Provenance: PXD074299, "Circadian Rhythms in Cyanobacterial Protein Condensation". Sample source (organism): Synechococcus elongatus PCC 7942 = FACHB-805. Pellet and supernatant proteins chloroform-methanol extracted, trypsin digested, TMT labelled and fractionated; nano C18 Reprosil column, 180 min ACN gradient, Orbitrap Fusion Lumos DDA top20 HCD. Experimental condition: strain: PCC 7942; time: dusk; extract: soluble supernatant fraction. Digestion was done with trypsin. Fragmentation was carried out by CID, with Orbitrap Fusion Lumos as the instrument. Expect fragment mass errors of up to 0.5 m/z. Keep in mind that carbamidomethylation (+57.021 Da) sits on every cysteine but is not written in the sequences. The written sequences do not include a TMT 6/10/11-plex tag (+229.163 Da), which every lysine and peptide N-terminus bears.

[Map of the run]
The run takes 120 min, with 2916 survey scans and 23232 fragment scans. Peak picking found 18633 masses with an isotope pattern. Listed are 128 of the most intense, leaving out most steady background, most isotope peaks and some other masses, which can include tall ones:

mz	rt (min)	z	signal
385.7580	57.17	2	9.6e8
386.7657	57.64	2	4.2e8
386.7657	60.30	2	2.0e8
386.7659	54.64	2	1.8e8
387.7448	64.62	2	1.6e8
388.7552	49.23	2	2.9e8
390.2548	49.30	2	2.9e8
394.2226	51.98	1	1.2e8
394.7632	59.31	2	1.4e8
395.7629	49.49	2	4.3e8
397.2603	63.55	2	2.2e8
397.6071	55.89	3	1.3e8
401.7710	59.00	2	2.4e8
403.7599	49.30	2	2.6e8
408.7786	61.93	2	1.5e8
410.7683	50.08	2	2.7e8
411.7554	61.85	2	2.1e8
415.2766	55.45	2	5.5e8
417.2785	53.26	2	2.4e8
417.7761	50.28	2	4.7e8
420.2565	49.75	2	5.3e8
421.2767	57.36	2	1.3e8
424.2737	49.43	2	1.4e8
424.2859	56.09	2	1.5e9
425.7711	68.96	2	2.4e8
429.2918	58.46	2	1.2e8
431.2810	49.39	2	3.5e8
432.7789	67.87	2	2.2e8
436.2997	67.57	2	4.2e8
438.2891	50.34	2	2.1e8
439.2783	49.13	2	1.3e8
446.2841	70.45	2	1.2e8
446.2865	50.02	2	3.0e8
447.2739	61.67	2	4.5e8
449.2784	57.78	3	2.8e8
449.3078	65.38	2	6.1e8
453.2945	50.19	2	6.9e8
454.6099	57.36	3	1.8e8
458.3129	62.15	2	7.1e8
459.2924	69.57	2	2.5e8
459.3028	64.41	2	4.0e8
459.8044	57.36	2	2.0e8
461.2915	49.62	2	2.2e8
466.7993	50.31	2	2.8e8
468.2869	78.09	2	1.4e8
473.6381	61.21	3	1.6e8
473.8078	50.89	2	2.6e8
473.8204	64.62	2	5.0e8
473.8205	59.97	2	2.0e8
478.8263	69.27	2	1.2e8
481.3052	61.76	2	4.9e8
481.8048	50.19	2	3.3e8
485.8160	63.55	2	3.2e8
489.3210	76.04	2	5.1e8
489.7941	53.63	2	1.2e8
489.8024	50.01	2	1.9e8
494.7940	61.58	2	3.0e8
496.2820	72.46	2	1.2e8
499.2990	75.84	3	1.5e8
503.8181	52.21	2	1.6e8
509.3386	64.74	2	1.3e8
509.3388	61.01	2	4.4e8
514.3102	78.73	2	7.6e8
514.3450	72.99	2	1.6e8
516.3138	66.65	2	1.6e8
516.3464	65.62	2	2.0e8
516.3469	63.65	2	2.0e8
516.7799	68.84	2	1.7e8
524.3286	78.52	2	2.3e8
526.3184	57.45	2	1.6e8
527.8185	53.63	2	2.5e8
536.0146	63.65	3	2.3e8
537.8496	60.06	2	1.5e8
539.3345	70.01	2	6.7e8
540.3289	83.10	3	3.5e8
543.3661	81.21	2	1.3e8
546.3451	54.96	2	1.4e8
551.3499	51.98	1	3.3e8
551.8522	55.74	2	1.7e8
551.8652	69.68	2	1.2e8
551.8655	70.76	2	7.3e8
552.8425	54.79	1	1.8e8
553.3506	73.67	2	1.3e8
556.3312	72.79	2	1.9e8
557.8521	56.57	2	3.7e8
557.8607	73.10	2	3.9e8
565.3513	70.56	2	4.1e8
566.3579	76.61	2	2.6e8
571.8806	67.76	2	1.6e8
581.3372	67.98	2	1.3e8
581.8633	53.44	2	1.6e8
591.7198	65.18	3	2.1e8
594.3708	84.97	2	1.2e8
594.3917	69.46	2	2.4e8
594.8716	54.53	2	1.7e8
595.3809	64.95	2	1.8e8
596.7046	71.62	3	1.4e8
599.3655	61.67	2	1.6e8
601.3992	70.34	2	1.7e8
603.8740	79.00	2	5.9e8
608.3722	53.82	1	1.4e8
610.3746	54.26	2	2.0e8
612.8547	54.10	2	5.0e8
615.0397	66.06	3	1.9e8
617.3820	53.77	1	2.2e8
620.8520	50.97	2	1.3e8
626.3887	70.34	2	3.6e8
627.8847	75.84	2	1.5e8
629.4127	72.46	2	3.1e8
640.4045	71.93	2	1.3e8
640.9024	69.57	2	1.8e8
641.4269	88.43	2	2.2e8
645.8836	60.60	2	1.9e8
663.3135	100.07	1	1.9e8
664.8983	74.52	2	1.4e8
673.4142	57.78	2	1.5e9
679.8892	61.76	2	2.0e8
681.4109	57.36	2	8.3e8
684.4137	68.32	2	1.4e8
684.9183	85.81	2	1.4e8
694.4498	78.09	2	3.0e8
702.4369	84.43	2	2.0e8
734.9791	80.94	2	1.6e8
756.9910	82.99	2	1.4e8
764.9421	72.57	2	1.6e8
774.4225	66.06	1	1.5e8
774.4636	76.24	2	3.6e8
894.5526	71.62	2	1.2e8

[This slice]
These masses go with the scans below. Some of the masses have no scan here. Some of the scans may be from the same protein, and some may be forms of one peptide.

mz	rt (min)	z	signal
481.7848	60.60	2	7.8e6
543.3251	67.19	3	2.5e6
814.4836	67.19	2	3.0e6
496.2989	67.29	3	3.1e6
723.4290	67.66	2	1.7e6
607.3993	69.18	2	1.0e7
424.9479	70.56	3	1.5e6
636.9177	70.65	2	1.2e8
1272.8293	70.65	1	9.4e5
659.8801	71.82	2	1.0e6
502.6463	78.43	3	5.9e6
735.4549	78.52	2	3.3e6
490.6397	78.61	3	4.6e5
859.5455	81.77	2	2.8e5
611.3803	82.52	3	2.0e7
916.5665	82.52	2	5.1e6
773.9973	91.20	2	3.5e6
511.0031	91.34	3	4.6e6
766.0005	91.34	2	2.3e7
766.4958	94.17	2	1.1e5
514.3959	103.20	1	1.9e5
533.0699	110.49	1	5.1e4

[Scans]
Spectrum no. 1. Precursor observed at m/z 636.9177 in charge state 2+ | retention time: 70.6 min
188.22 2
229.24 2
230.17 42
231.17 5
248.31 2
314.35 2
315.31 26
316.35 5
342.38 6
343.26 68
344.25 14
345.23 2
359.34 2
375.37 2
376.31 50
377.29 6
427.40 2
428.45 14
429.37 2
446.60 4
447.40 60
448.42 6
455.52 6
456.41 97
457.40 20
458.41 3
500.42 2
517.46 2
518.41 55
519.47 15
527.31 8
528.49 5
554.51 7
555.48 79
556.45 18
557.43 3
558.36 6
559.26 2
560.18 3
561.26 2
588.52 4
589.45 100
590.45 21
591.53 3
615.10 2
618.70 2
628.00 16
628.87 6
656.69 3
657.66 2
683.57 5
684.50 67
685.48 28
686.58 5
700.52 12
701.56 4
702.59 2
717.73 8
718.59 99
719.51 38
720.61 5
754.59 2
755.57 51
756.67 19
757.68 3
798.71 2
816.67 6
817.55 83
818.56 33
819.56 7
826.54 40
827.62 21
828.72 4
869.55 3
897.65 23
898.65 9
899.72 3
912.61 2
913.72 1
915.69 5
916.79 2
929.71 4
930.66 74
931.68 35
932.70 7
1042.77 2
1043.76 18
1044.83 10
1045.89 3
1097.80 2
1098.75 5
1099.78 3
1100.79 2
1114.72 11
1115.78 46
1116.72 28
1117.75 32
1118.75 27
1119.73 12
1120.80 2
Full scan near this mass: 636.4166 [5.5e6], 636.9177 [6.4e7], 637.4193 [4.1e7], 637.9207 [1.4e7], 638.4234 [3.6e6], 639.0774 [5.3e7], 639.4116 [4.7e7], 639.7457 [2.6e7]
Assigned peaks:
315.31	a1
343.26	b1
359.34	y1-NH3
376.31	y1
377.29	y1 isotope
428.45	a2
447.40	y2
448.42	y2 isotope
456.41	b2
457.40	b2 isotope
500.42	y3-H2O
518.41	y3
519.47	y3 isotope
555.48	b3
556.45	b3 isotope
589.45	y4
590.45	y4 isotope
628.00	precursor-H2O^2
684.50	b4
685.48	b4 isotope
700.52	y5-H2O
718.59	y5
719.51	y5 isotope
755.57	b5
756.67	b5 isotope
817.55	y6
818.56	y6 isotope
826.54	b6
827.62	b6 isotope
897.65	b7
898.65	b7 isotope
912.61	y7-H2O
913.72	y7-H2O isotope
930.66	y7
931.68	y7 isotope
Top hit: LLVEAAAK 0.99
Source protein: Argininosuccinate synthase (argG, Q31SC8)

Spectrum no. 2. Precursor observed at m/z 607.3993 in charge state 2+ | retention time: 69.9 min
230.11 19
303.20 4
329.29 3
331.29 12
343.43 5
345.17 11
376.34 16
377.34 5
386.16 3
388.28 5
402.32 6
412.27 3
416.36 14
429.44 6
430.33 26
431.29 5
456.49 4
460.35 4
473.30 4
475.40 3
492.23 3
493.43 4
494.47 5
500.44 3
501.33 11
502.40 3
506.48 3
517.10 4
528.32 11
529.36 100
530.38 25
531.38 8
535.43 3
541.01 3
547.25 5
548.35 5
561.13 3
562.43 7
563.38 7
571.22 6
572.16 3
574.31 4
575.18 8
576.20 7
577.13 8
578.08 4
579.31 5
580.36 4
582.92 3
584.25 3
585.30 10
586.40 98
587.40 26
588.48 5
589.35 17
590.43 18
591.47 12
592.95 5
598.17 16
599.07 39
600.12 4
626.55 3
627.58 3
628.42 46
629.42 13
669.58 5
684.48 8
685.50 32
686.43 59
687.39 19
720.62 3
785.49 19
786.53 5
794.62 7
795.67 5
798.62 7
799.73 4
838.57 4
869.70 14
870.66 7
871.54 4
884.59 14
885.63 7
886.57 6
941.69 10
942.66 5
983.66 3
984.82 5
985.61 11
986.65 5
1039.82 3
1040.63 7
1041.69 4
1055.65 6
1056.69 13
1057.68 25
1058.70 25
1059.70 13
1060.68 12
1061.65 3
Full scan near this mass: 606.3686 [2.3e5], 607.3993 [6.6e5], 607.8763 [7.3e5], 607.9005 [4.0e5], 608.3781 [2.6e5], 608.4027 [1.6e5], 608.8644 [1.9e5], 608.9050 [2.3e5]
Assigned peaks:
345.17	b1
376.34	y1
377.34	y1 isotope
388.28	a2
416.36	b2
501.33	a3
529.36	b3
530.38	b3 isotope
586.40	y3
587.40	y3 isotope
628.42	b4
629.42	b4 isotope
685.50	y4
798.62	y5
799.73	y5 isotope
838.57	b6
869.70	y6
870.66	y6 isotope
Top hit: DAIVPLK 0.90
Source protein: Acetyl-coenzyme A synthetase (acsA, Q31NI7)

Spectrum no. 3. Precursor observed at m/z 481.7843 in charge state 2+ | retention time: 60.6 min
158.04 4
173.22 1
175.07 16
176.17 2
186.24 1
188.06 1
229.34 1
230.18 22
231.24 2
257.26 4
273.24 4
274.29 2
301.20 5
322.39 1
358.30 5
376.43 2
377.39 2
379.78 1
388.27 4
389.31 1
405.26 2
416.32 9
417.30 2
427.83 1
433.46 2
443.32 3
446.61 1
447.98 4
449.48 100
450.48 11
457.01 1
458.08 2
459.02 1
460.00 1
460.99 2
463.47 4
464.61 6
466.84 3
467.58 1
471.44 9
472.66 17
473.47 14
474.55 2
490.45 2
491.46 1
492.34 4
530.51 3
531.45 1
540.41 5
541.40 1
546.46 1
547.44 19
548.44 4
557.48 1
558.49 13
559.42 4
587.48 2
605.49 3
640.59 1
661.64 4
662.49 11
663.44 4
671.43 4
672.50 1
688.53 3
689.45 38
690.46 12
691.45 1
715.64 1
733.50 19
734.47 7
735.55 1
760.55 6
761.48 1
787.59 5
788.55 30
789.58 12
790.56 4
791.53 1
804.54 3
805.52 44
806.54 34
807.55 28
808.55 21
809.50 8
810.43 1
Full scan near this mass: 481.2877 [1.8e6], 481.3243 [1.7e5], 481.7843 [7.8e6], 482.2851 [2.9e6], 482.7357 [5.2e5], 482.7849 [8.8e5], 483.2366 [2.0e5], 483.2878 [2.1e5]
Assigned peaks:
175.07	y1
257.26	y2-NH3
273.24	a1
358.30	b2
388.27	y3-NH3
389.31	y3-NH3 isotope
405.26	y3
443.32	a3
471.44	b3
472.66	precursor-H2O^2
492.34	y4
540.41	b4-H2O
541.40	b4-H2O isotope
558.49	b4
559.42	b4 isotope
605.49	y5
662.49	y6
663.44	y6 isotope
671.43	b5-H2O
672.50	b5-H2O isotope
689.45	b5
690.46	b5 isotope
760.55	a6
788.55	b6
789.58	b6 isotope
Top hit: AGISMVR 0.99
Source protein: DUF2971 domain-containing protein (Synpcc7942_0761, Q31Q76)

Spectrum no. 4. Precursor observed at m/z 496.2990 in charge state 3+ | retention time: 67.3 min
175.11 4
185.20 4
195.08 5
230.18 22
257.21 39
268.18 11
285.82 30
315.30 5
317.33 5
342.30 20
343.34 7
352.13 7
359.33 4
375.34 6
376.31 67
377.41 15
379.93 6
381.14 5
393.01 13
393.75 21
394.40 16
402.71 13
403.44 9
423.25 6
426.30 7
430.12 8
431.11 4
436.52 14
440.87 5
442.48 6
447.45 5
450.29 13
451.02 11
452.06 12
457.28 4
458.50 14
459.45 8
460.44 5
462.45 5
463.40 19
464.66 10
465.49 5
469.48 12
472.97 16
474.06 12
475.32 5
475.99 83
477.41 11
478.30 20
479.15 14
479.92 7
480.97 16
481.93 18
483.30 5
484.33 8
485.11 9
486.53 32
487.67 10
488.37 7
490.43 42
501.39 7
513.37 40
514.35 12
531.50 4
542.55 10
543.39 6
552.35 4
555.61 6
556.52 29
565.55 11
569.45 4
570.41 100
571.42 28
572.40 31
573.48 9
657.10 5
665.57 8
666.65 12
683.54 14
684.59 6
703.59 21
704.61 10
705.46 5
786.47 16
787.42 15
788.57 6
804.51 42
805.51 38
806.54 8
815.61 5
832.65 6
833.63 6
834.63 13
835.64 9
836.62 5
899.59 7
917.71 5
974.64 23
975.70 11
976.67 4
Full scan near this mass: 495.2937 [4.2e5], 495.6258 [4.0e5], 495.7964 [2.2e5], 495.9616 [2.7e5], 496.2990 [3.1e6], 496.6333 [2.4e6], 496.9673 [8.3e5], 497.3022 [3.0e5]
Assigned peaks:
257.21	y2^2
285.82	y3^2
317.33	b1
342.30	y4^2
359.33	y1-NH3
376.31	y1
377.41	y1 isotope
393.01	y5^2
393.75	b6-H2O^2
402.71	b6^2
458.50	y6^2
490.43	precursor-H2O^3
501.39	b3
513.37	y2
514.35	y2 isotope
552.35	y3-H2O
556.52	b9^2
570.41	y3
571.42	y3 isotope
572.40	b4
573.48	b4 isotope
683.54	y4
684.59	y4 isotope
703.59	b5
704.61	b5 isotope
786.47	b6-H2O
804.51	b6
899.59	b7-H2O
917.71	b7
974.64	b8
975.70	b8 isotope
Top hit: SLAAMTLGHK 0.99
Source protein: PBS lyase HEAT-like repeat (Synpcc7942_2325, Q31KR4)

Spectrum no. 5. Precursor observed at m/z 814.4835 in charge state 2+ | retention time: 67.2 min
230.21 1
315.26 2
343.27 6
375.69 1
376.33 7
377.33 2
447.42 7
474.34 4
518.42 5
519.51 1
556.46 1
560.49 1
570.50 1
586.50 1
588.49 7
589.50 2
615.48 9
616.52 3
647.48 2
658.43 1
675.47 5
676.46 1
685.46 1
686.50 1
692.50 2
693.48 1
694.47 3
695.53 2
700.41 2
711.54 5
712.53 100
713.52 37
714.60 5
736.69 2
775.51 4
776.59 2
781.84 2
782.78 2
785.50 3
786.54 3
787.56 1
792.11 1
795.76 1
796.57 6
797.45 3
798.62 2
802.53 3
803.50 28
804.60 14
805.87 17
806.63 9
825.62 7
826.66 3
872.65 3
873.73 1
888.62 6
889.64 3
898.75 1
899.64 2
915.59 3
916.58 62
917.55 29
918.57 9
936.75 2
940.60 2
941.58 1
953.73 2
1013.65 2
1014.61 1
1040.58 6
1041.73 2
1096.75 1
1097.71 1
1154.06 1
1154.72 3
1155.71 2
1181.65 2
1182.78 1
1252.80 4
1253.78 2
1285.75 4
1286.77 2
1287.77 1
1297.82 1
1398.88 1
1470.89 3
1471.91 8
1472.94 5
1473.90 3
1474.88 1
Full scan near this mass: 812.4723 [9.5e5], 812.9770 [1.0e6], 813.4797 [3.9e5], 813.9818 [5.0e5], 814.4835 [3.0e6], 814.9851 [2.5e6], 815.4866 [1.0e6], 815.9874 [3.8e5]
Assigned peaks:
343.27	b1
376.33	y1
377.33	y1 isotope
447.42	y2
474.34	b2
518.42	y3
519.51	y3 isotope
588.49	b3
589.50	b3 isotope
615.48	y4
616.52	y4 isotope
675.47	b4
676.46	b4 isotope
694.47	y5-H2O
712.53	y5
713.52	y5 isotope
775.51	a5
785.50	b5-H2O
803.50	b5
804.60	b5 isotope
805.87	precursor-H2O^2
825.62	y6
826.66	y6 isotope
888.62	a6
899.64	b6-NH3
916.58	b6
917.55	b6 isotope
1013.65	b7
1014.61	b7 isotope
1040.58	y8
1041.73	y8 isotope
1154.72	y9
1155.71	y9 isotope
1181.65	b9
1182.78	b9 isotope
1252.80	b10
1253.78	b10 isotope
1285.75	y10
1286.77	y10 isotope
Top hit: LMNSQLPPAAK 0.99
Source protein: ATPase (Synpcc7942_0260, Q31RM7)

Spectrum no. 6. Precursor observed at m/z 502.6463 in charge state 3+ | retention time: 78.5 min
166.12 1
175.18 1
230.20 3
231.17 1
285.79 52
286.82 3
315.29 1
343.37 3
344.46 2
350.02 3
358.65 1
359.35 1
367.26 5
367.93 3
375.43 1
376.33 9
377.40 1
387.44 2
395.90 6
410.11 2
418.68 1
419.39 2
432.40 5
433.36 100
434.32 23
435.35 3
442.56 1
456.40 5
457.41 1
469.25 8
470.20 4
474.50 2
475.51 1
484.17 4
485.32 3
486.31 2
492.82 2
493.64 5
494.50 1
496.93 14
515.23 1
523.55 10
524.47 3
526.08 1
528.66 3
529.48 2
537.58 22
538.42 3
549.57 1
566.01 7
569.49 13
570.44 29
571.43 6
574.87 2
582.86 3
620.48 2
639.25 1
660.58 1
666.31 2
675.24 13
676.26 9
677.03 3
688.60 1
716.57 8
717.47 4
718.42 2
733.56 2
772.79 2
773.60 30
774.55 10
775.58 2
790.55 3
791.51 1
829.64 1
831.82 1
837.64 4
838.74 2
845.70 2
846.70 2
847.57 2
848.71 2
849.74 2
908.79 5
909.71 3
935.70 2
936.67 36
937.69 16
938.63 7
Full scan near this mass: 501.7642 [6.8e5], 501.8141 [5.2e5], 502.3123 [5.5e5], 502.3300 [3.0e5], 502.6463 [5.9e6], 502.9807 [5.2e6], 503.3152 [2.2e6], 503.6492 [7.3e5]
Assigned peaks:
285.79	y3^2
343.37	b1
367.26	y4^2
376.33	y1
377.40	y1 isotope
395.90	y5^2
433.36	y2
434.32	y2 isotope
456.40	b2
457.41	b2 isotope
496.93	precursor-H2O^3
537.58	b7^2
566.01	b8^2
569.49	b3
570.44	y3
571.43	y3 isotope
716.57	b4
717.47	b4 isotope
773.60	b5
774.55	b5 isotope
790.55	y5
791.51	y5 isotope
936.67	b6
937.69	b6 isotope
Top hit: ILLFGYHGK 0.99
Source protein: Cobalt-precorrin-5B C(1)-methyltransferase (cbiD, Q31RU7)

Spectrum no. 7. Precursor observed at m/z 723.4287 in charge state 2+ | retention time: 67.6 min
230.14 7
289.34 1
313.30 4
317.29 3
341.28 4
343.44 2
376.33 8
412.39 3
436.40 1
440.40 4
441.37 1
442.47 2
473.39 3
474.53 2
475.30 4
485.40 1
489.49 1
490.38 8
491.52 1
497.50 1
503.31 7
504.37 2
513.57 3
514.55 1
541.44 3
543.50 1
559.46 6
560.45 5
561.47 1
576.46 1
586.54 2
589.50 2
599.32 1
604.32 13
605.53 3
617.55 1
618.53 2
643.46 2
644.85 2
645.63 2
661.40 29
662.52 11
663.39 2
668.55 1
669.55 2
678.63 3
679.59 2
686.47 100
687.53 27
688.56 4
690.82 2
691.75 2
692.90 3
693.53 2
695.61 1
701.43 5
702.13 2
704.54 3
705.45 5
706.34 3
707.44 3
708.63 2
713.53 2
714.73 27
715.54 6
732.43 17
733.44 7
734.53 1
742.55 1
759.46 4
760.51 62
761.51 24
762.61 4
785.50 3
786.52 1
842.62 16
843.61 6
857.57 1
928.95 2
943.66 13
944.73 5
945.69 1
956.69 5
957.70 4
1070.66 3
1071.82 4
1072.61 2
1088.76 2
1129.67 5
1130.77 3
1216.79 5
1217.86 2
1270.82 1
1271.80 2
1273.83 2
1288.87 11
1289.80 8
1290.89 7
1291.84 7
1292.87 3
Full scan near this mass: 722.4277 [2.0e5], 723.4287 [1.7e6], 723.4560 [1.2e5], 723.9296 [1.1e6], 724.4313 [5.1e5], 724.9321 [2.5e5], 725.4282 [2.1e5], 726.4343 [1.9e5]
Assigned peaks:
317.29	b1
376.33	y1
473.39	y2-NH3
475.30	a2
490.38	y2
491.52	y2 isotope
503.31	b2
504.37	b2 isotope
589.50	y3
604.32	b3
661.40	b4
662.52	b4 isotope
686.47	y4
687.53	y4 isotope
714.73	precursor-H2O^2
732.43	a5
760.51	b5
761.51	b5 isotope
785.50	y5
786.52	y5 isotope
842.62	y6
843.61	y6 isotope
943.66	y7
944.73	y7 isotope
956.69	b7
957.70	b7 isotope
1070.66	b8
1129.67	y8
1130.77	y8 isotope
Top hit: SWTGVPVNK 0.99
Source protein: ATPase (Synpcc7942_0260, Q31RM7)

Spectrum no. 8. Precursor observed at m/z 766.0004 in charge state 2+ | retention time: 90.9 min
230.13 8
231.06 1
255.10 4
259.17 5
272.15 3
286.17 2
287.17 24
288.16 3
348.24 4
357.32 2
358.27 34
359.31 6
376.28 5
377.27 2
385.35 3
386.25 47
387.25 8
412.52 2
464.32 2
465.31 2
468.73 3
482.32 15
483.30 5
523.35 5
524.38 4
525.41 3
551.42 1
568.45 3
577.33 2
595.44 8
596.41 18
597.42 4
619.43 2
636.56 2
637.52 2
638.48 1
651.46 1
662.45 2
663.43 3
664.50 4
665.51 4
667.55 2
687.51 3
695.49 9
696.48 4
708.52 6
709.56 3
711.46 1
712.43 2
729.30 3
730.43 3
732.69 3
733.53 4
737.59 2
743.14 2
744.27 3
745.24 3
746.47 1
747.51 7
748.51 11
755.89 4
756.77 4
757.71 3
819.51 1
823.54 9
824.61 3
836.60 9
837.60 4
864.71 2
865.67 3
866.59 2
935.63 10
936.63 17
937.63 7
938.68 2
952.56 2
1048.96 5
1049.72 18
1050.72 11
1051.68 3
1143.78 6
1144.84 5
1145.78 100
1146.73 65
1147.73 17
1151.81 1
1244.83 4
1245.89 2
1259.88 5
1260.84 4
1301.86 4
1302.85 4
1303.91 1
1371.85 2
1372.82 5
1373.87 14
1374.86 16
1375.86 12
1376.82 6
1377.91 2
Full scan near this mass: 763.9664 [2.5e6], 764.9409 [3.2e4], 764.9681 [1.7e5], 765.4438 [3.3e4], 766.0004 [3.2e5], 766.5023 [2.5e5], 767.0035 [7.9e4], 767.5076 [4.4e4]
Assigned peaks:
255.10	y2-NH3
259.17	a1
272.15	y2
287.17	b1
358.27	a2
385.35	y3
386.25	b2
387.25	b2 isotope
482.32	y4
483.30	b3
568.45	a4
595.44	y5
596.41	b4
597.42	b4 isotope
695.49	b5
696.48	b5 isotope
708.52	y6
709.56	y6 isotope
823.54	b6
824.61	b6 isotope
836.60	y7
837.60	y7 isotope
935.63	y8
936.63	b7
937.63	b7 isotope
1049.72	b8
1050.72	b8 isotope
1145.78	y10
1244.83	y11
1245.89	y11 isotope
1259.88	b10
1260.84	b10 isotope
Top hit: GVPIVQLLPIPR 0.99
Source protein: DNA gyrase subunit A (gyrA, Q31RN3)

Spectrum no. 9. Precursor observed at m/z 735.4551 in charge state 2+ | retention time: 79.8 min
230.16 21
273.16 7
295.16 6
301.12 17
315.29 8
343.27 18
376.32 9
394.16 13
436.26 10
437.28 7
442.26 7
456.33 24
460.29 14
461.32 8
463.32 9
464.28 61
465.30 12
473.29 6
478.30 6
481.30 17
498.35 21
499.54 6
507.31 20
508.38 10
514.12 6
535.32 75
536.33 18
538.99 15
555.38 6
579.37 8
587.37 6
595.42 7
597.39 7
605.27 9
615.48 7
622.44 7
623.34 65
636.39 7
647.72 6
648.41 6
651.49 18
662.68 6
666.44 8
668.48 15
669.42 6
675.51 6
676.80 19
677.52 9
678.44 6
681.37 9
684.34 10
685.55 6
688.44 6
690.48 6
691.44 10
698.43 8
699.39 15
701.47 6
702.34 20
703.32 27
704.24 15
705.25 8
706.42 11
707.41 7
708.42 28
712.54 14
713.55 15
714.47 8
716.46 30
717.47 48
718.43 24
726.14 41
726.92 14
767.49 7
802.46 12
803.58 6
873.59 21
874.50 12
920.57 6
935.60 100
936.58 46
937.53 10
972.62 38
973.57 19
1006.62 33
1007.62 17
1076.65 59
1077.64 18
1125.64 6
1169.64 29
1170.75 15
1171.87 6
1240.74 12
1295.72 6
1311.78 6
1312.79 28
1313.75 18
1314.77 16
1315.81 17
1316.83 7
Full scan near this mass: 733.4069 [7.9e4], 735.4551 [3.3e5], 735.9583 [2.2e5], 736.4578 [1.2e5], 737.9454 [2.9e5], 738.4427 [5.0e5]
Assigned peaks:
273.16	a1
301.12	b1
436.26	a2
464.28	b2
465.30	b2 isotope
481.30	y4-NH3
498.35	y4
499.54	y4 isotope
507.31	a3
535.32	b3
536.33	b3 isotope
579.37	y5-H2O
597.39	y5
668.48	y6
669.42	y6 isotope
675.51	a5
703.32	b5
704.24	b5 isotope
726.14	precursor-H2O^2
767.49	y7
802.46	b6
803.58	b6 isotope
873.59	b7
874.50	b7 isotope
935.60	y9
936.58	y9 isotope
972.62	b8
973.57	b8 isotope
1006.62	y10
1007.62	y10 isotope
1169.64	y11
1170.75	y11 isotope
1295.72	b11
Top hit: AYAPAVAVPLLR 0.99
Source protein: PBS lyase HEAT-like repeat (Synpcc7942_2325, Q31KR4)

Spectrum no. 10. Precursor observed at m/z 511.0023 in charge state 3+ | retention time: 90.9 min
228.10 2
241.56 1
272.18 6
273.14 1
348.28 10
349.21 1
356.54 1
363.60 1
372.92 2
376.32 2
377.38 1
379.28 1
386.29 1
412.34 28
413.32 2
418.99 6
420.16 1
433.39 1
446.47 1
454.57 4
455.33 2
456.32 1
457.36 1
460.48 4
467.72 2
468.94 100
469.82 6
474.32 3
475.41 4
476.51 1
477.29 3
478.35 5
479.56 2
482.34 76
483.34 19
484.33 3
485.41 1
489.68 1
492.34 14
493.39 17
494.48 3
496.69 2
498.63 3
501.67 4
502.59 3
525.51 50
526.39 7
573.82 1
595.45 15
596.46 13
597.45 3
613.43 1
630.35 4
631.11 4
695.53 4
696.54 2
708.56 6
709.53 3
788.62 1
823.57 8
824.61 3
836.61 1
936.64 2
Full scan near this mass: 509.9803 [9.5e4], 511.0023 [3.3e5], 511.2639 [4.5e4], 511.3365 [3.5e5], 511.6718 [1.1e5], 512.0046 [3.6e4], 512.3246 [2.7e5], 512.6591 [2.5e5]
The same neutral mass as scan 8, in a different charge state and at about the same time. The peaks in common include that scan's b5, b6, y2, y4, y5, y6 and y7.
Assigned peaks:
272.18	y2
348.28	b5^2
412.34	b6^2
418.99	y7^2
482.34	y4
525.51	b8^2
595.45	y5
695.53	b5
696.54	b5 isotope
708.56	y6
709.53	y6 isotope
823.57	b6
824.61	b6 isotope
836.61	y7
Top hit: GVPIVQLLPIPR 0.99
Source protein: DNA gyrase subunit A (gyrA, Q31RN3)

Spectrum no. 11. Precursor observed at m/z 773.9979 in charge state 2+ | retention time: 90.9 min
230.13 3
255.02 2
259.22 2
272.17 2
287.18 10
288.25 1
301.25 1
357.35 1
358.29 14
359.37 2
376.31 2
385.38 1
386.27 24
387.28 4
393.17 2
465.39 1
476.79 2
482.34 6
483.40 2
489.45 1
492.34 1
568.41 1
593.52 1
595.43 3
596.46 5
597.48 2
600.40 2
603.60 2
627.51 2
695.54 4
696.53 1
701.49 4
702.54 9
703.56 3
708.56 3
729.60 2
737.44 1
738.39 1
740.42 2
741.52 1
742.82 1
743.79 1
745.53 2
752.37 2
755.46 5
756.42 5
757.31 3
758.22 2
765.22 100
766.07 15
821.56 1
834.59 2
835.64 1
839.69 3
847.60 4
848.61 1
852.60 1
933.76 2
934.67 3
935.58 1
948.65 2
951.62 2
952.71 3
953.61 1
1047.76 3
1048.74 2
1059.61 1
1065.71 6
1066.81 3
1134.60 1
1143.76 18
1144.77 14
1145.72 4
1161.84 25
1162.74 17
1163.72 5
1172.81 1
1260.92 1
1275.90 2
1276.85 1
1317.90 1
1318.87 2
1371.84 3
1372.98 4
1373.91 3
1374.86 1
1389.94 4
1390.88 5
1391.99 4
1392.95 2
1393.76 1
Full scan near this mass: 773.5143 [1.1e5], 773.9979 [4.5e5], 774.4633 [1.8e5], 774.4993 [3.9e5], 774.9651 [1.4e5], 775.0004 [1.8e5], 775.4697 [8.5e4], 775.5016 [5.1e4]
Assigned peaks: none
Top hit: no reliable match

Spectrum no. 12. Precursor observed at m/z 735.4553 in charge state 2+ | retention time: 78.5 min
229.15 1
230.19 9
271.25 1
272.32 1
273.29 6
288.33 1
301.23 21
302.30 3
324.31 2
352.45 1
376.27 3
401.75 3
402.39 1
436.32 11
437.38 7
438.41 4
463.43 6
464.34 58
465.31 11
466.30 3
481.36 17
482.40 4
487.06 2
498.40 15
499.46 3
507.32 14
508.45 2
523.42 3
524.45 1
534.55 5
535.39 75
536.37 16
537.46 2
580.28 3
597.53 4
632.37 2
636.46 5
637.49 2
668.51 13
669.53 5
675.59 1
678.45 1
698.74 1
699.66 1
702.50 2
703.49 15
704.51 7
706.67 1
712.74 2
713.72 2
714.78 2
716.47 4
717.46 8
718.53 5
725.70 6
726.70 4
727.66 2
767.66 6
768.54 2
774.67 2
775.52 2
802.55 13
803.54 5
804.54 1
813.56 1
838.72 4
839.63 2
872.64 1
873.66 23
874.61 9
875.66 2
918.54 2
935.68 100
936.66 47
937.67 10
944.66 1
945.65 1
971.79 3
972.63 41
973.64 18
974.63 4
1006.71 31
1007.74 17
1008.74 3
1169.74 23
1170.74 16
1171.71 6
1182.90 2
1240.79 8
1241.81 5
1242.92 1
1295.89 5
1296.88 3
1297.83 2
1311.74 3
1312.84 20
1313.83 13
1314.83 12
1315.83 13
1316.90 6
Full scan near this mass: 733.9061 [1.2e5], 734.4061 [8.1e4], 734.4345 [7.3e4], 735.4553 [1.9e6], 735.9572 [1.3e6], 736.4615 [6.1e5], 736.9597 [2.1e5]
The same precursor as scan 9. The peaks in common include scan 9's b11, y4, y5, y6, y7, y9, y10 and y11.
Assigned peaks:
273.29	a1
301.23	b1
436.32	a2
464.34	b2
465.31	b2 isotope
481.36	y4-NH3
482.40	y4-NH3 isotope
498.40	y4
499.46	y4 isotope
507.32	a3
535.39	b3
536.37	b3 isotope
597.53	y5
632.37	b4
668.51	y6
669.53	y6 isotope
703.49	b5
704.51	b5 isotope
767.66	y7
768.54	y7 isotope
802.55	b6
803.54	b6 isotope
838.72	y8
839.63	y8 isotope
873.66	b7
874.61	b7 isotope
935.68	y9
936.66	y9 isotope
972.63	b8
973.64	b8 isotope
1006.71	y10
1007.74	y10 isotope
1169.74	y11
1170.74	y11 isotope
1182.90	b10
1295.89	b11
1296.88	b11 isotope
Top hit: AYAPAVAVPLLR 0.99
Source protein: PBS lyase HEAT-like repeat (Synpcc7942_2325, Q31KR4)

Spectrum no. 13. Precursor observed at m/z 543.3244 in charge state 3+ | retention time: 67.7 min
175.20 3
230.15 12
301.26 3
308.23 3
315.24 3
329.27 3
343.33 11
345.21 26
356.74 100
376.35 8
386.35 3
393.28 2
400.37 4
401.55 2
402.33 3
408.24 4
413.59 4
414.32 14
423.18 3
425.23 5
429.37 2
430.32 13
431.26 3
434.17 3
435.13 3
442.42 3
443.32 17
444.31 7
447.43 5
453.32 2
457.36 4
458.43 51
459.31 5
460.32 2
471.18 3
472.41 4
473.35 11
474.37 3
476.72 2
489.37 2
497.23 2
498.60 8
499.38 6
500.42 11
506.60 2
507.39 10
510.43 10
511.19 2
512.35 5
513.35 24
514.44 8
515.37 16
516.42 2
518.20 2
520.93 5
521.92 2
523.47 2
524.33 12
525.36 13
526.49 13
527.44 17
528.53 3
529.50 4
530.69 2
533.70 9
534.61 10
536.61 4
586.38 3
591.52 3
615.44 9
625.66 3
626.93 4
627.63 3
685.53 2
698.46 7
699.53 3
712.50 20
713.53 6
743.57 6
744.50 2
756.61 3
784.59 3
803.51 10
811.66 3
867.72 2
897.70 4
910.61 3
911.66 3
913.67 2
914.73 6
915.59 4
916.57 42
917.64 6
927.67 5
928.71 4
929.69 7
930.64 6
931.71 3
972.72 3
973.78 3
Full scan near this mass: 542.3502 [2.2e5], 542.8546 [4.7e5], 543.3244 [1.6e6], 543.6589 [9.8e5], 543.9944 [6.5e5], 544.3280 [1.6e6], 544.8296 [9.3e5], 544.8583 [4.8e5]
Same neutral mass as scan 5, in a different charge state and at about the same time. Shared peaks include that scan's b1, b5, b6, y1, y2, y4 and y5.
Assigned peaks:
343.33	b1
356.74	y5^2
376.35	y1
430.32	y2-NH3
431.26	y2-NH3 isotope
447.43	y2
458.43	b6^2
500.42	y3-H2O
507.39	b7^2
615.44	y4
712.50	y5
713.53	y5 isotope
803.51	b5
916.57	b6
917.64	b6 isotope
Top hit: LMNSQLPPAAK 0.99
Source protein: ATPase (Synpcc7942_0260, Q31RM7)

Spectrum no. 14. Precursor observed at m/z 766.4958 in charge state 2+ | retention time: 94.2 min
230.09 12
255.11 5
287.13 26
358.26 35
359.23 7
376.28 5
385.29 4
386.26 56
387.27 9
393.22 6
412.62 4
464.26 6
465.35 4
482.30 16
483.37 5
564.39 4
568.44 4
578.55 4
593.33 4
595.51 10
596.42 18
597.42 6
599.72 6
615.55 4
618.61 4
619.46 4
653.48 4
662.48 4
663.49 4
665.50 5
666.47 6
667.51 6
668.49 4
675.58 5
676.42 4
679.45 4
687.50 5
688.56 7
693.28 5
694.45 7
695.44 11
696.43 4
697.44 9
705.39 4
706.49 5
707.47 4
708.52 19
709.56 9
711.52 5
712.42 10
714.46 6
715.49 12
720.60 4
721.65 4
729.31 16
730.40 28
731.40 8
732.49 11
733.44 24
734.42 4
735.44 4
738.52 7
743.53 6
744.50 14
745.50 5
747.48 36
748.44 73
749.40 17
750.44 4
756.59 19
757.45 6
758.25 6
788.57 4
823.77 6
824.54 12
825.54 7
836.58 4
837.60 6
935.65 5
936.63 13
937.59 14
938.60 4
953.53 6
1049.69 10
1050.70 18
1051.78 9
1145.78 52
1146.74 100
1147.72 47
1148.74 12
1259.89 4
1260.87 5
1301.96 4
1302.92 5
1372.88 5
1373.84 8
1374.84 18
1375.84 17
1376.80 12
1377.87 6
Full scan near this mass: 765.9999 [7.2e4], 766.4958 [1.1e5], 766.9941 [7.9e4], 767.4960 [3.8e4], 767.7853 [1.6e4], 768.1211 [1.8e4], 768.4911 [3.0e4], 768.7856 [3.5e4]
Relative to scan 8, this peptide measures about 0.99 Da heavier. Recurring here: scan 8's b1, b2, b4, b5, y3, y4, y5 and y6.
Assigned peaks:
255.11	y2-NH3
287.13	b1
358.26	a2
385.29	y3
386.26	b2
387.27	b2 isotope
464.26	y4-H2O
482.30	y4
568.44	a4
595.51	y5
596.42	b4
597.42	b4 isotope
667.51	a5
695.44	b5
696.43	b5 isotope
708.52	y6
709.56	y6 isotope
824.54	b6
825.54	b6 isotope
837.60	y7
936.63	y8
937.59	b7
938.60	b7 isotope
1049.69	y9
1050.70	b8
1051.78	b8 isotope
1146.74	y10
1260.87	b10
Top hit: GVPIVQ[Deamidated]LLPIPR 0.95
Source protein: DNA gyrase subunit A (gyrA, Q31RN3)

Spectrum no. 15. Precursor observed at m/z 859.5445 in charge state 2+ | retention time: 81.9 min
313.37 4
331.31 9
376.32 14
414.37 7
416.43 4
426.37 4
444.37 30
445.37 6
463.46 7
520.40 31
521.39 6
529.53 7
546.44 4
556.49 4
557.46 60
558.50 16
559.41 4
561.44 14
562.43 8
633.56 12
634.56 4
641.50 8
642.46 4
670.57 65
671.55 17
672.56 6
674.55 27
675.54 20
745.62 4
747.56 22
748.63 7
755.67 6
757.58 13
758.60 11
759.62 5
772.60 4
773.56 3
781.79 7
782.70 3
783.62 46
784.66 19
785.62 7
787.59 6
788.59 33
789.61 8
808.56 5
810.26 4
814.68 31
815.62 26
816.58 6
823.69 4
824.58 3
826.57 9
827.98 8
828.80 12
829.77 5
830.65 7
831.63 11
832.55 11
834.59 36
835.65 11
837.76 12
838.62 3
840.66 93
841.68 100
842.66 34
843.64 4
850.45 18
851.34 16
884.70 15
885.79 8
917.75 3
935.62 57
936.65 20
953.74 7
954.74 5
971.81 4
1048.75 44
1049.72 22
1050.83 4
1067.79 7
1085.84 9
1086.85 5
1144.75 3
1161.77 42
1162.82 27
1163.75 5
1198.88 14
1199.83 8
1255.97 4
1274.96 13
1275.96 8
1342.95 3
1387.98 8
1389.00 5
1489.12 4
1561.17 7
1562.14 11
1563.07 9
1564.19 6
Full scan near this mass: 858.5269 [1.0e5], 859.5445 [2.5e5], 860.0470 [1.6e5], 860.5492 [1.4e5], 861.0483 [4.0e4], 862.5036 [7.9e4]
Assigned peaks:
331.31	b1
376.32	y1
416.43	a2
426.37	b2-H2O
444.37	b2
463.46	y2
520.40	y3
521.39	y3 isotope
529.53	a3
557.46	b3
558.50	b3 isotope
633.56	y4
634.56	y4 isotope
670.57	b4
671.55	b4 isotope
747.56	y5
748.63	y5 isotope
755.67	a5
783.62	b5
784.66	b5 isotope
834.59	y6
835.65	y6 isotope
850.45	precursor-H2O^2
884.70	b6
885.79	b6 isotope
935.62	y7
936.65	y7 isotope
953.74	b7-H2O
954.74	b7-H2O isotope
971.81	b7
1048.75	y8
1049.72	y8 isotope
1067.79	b8-H2O
1085.84	b8
1086.85	b8 isotope
1144.75	y9-NH3
1161.77	y9
1162.82	y9 isotope
1198.88	b9
1199.83	b9 isotope
1255.97	b10
1274.96	y10
1275.96	y10 isotope
1342.95	b11
1387.98	y11
1389.00	y11 isotope
Top hit: TLIILTSNIGSK 0.99
Source protein: ATPase (Synpcc7942_0260, Q31RM7)

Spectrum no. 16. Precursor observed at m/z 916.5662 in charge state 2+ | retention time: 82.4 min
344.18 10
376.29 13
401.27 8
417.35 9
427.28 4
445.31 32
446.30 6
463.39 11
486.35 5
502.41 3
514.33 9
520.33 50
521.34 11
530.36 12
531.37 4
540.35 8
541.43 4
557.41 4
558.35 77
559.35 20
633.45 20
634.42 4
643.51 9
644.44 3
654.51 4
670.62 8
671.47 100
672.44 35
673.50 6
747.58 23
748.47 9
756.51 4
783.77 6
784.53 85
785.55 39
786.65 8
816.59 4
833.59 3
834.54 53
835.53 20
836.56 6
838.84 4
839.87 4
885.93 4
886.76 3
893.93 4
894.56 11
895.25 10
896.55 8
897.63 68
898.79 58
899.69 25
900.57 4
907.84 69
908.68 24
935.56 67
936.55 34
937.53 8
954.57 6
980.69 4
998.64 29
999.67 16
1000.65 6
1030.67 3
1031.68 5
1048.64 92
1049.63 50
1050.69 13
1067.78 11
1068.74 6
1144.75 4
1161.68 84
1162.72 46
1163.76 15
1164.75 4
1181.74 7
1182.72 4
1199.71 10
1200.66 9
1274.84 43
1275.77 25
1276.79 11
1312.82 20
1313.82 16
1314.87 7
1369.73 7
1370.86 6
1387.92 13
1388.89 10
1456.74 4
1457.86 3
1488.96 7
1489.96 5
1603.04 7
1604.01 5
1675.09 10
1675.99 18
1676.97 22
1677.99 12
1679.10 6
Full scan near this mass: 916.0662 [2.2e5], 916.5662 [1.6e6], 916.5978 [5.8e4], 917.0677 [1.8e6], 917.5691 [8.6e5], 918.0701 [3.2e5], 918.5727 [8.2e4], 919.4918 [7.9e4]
Against scan 15, the neutral mass is about 114.04 Da heavier. Recurring here: scan 15's y4, y5, y6, y7, y8, y9, y10 and y11. Shifted by that mass: scan 15's b1 to 445.31 (b2 here), b2 to 558.35 (b3 here), b3 to 671.47 (b4 here), b4 to 784.53 (b5 here), b5 to 897.63 (b6 here).
Assigned peaks:
344.18	b1
376.29	y1
417.35	a2
427.28	b2-H2O
445.31	b2
463.39	y2
502.41	y3-H2O
520.33	y3
521.34	y3 isotope
530.36	a3
540.35	b3-H2O
558.35	b3
559.35	b3 isotope
633.45	y4
634.42	y4 isotope
643.51	a4
654.51	b4-NH3
671.47	b4
672.44	b4 isotope
747.58	y5
748.47	y5 isotope
756.51	a5
784.53	b5
785.55	b5 isotope
816.59	y6-H2O
834.54	y6
835.53	y6 isotope
897.63	b6
907.84	precursor-H2O^2
935.56	y7
936.55	y7 isotope
980.69	b7-H2O
998.64	b7
999.67	b7 isotope
1030.67	y8-H2O
1031.68	y8-NH3
1048.64	y8
1049.63	y8 isotope
1067.78	b8-H2O
1144.75	y9-NH3
1161.68	y9
1162.72	y9 isotope
1181.74	b9-H2O
1199.71	b9
1200.66	b9 isotope
1274.84	y10
1275.77	y10 isotope
1312.82	b10
1313.82	b10 isotope
1387.92	y11
1388.89	y11 isotope
1456.74	b12
1457.86	b12 isotope
1488.96	y12
1489.96	y12 isotope
Top hit: NTLIILTSNIGSK 0.99
Source protein: ATPase (Synpcc7942_0260, Q31RM7)

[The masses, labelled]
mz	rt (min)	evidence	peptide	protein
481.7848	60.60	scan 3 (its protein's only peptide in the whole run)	AGISMVR	DUF2971 domain-containing protein (Q31Q76) (rests on one peptide)
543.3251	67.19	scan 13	LMNSQLPPAAK	ATPase (Q31RM7)
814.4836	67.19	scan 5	LMNSQLPPAAK	ATPase (Q31RM7)
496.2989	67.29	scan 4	SLAAMTLGHK	PBS lyase HEAT-like repeat (Q31KR4)
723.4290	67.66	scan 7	SWTGVPVNK	ATPase (Q31RM7)
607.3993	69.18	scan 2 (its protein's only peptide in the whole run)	DAIVPLK	acsA (rests on one peptide)
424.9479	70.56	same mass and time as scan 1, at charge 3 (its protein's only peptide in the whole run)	LLVEAAAK	argG (rests on one peptide)
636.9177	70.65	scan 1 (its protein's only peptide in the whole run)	LLVEAAAK	argG (rests on one peptide)
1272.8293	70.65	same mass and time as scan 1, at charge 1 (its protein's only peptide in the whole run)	LLVEAAAK	argG (rests on one peptide)
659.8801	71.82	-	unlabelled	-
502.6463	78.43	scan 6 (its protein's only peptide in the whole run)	ILLFGYHGK	cbiD (rests on one peptide)
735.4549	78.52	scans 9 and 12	AYAPAVAVPLLR	PBS lyase HEAT-like repeat (Q31KR4)
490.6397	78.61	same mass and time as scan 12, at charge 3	AYAPAVAVPLLR	PBS lyase HEAT-like repeat (Q31KR4)
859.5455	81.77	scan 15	TLIILTSNIGSK	ATPase (Q31RM7)
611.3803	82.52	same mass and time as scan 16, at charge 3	NTLIILTSNIGSK	ATPase (Q31RM7)
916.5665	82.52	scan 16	NTLIILTSNIGSK	ATPase (Q31RM7)
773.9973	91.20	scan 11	unlabelled	-
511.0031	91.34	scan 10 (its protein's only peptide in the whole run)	GVPIVQLLPIPR	gyrA (rests on one peptide)
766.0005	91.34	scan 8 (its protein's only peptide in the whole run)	GVPIVQLLPIPR	gyrA (rests on one peptide)
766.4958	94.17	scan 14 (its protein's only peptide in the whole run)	GVPIVQ[Deamidated]LLPIPR	gyrA (rests on one peptide)
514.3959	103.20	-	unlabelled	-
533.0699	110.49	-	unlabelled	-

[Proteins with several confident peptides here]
- Scans 4, 9 and 12: 2 peptides of PBS lyase HEAT-like repeat (Synpcc7942_2325, Q31KR4). These scans cover residues 57-68 and 80-89 of its 255 residues.
- Scans 5, 7, 13, 15 and 16: 4 peptides of ATPase (Synpcc7942_0260, Q31RM7). These scans cover residues 403-413, 484-492 and 653-665 of its 824 residues.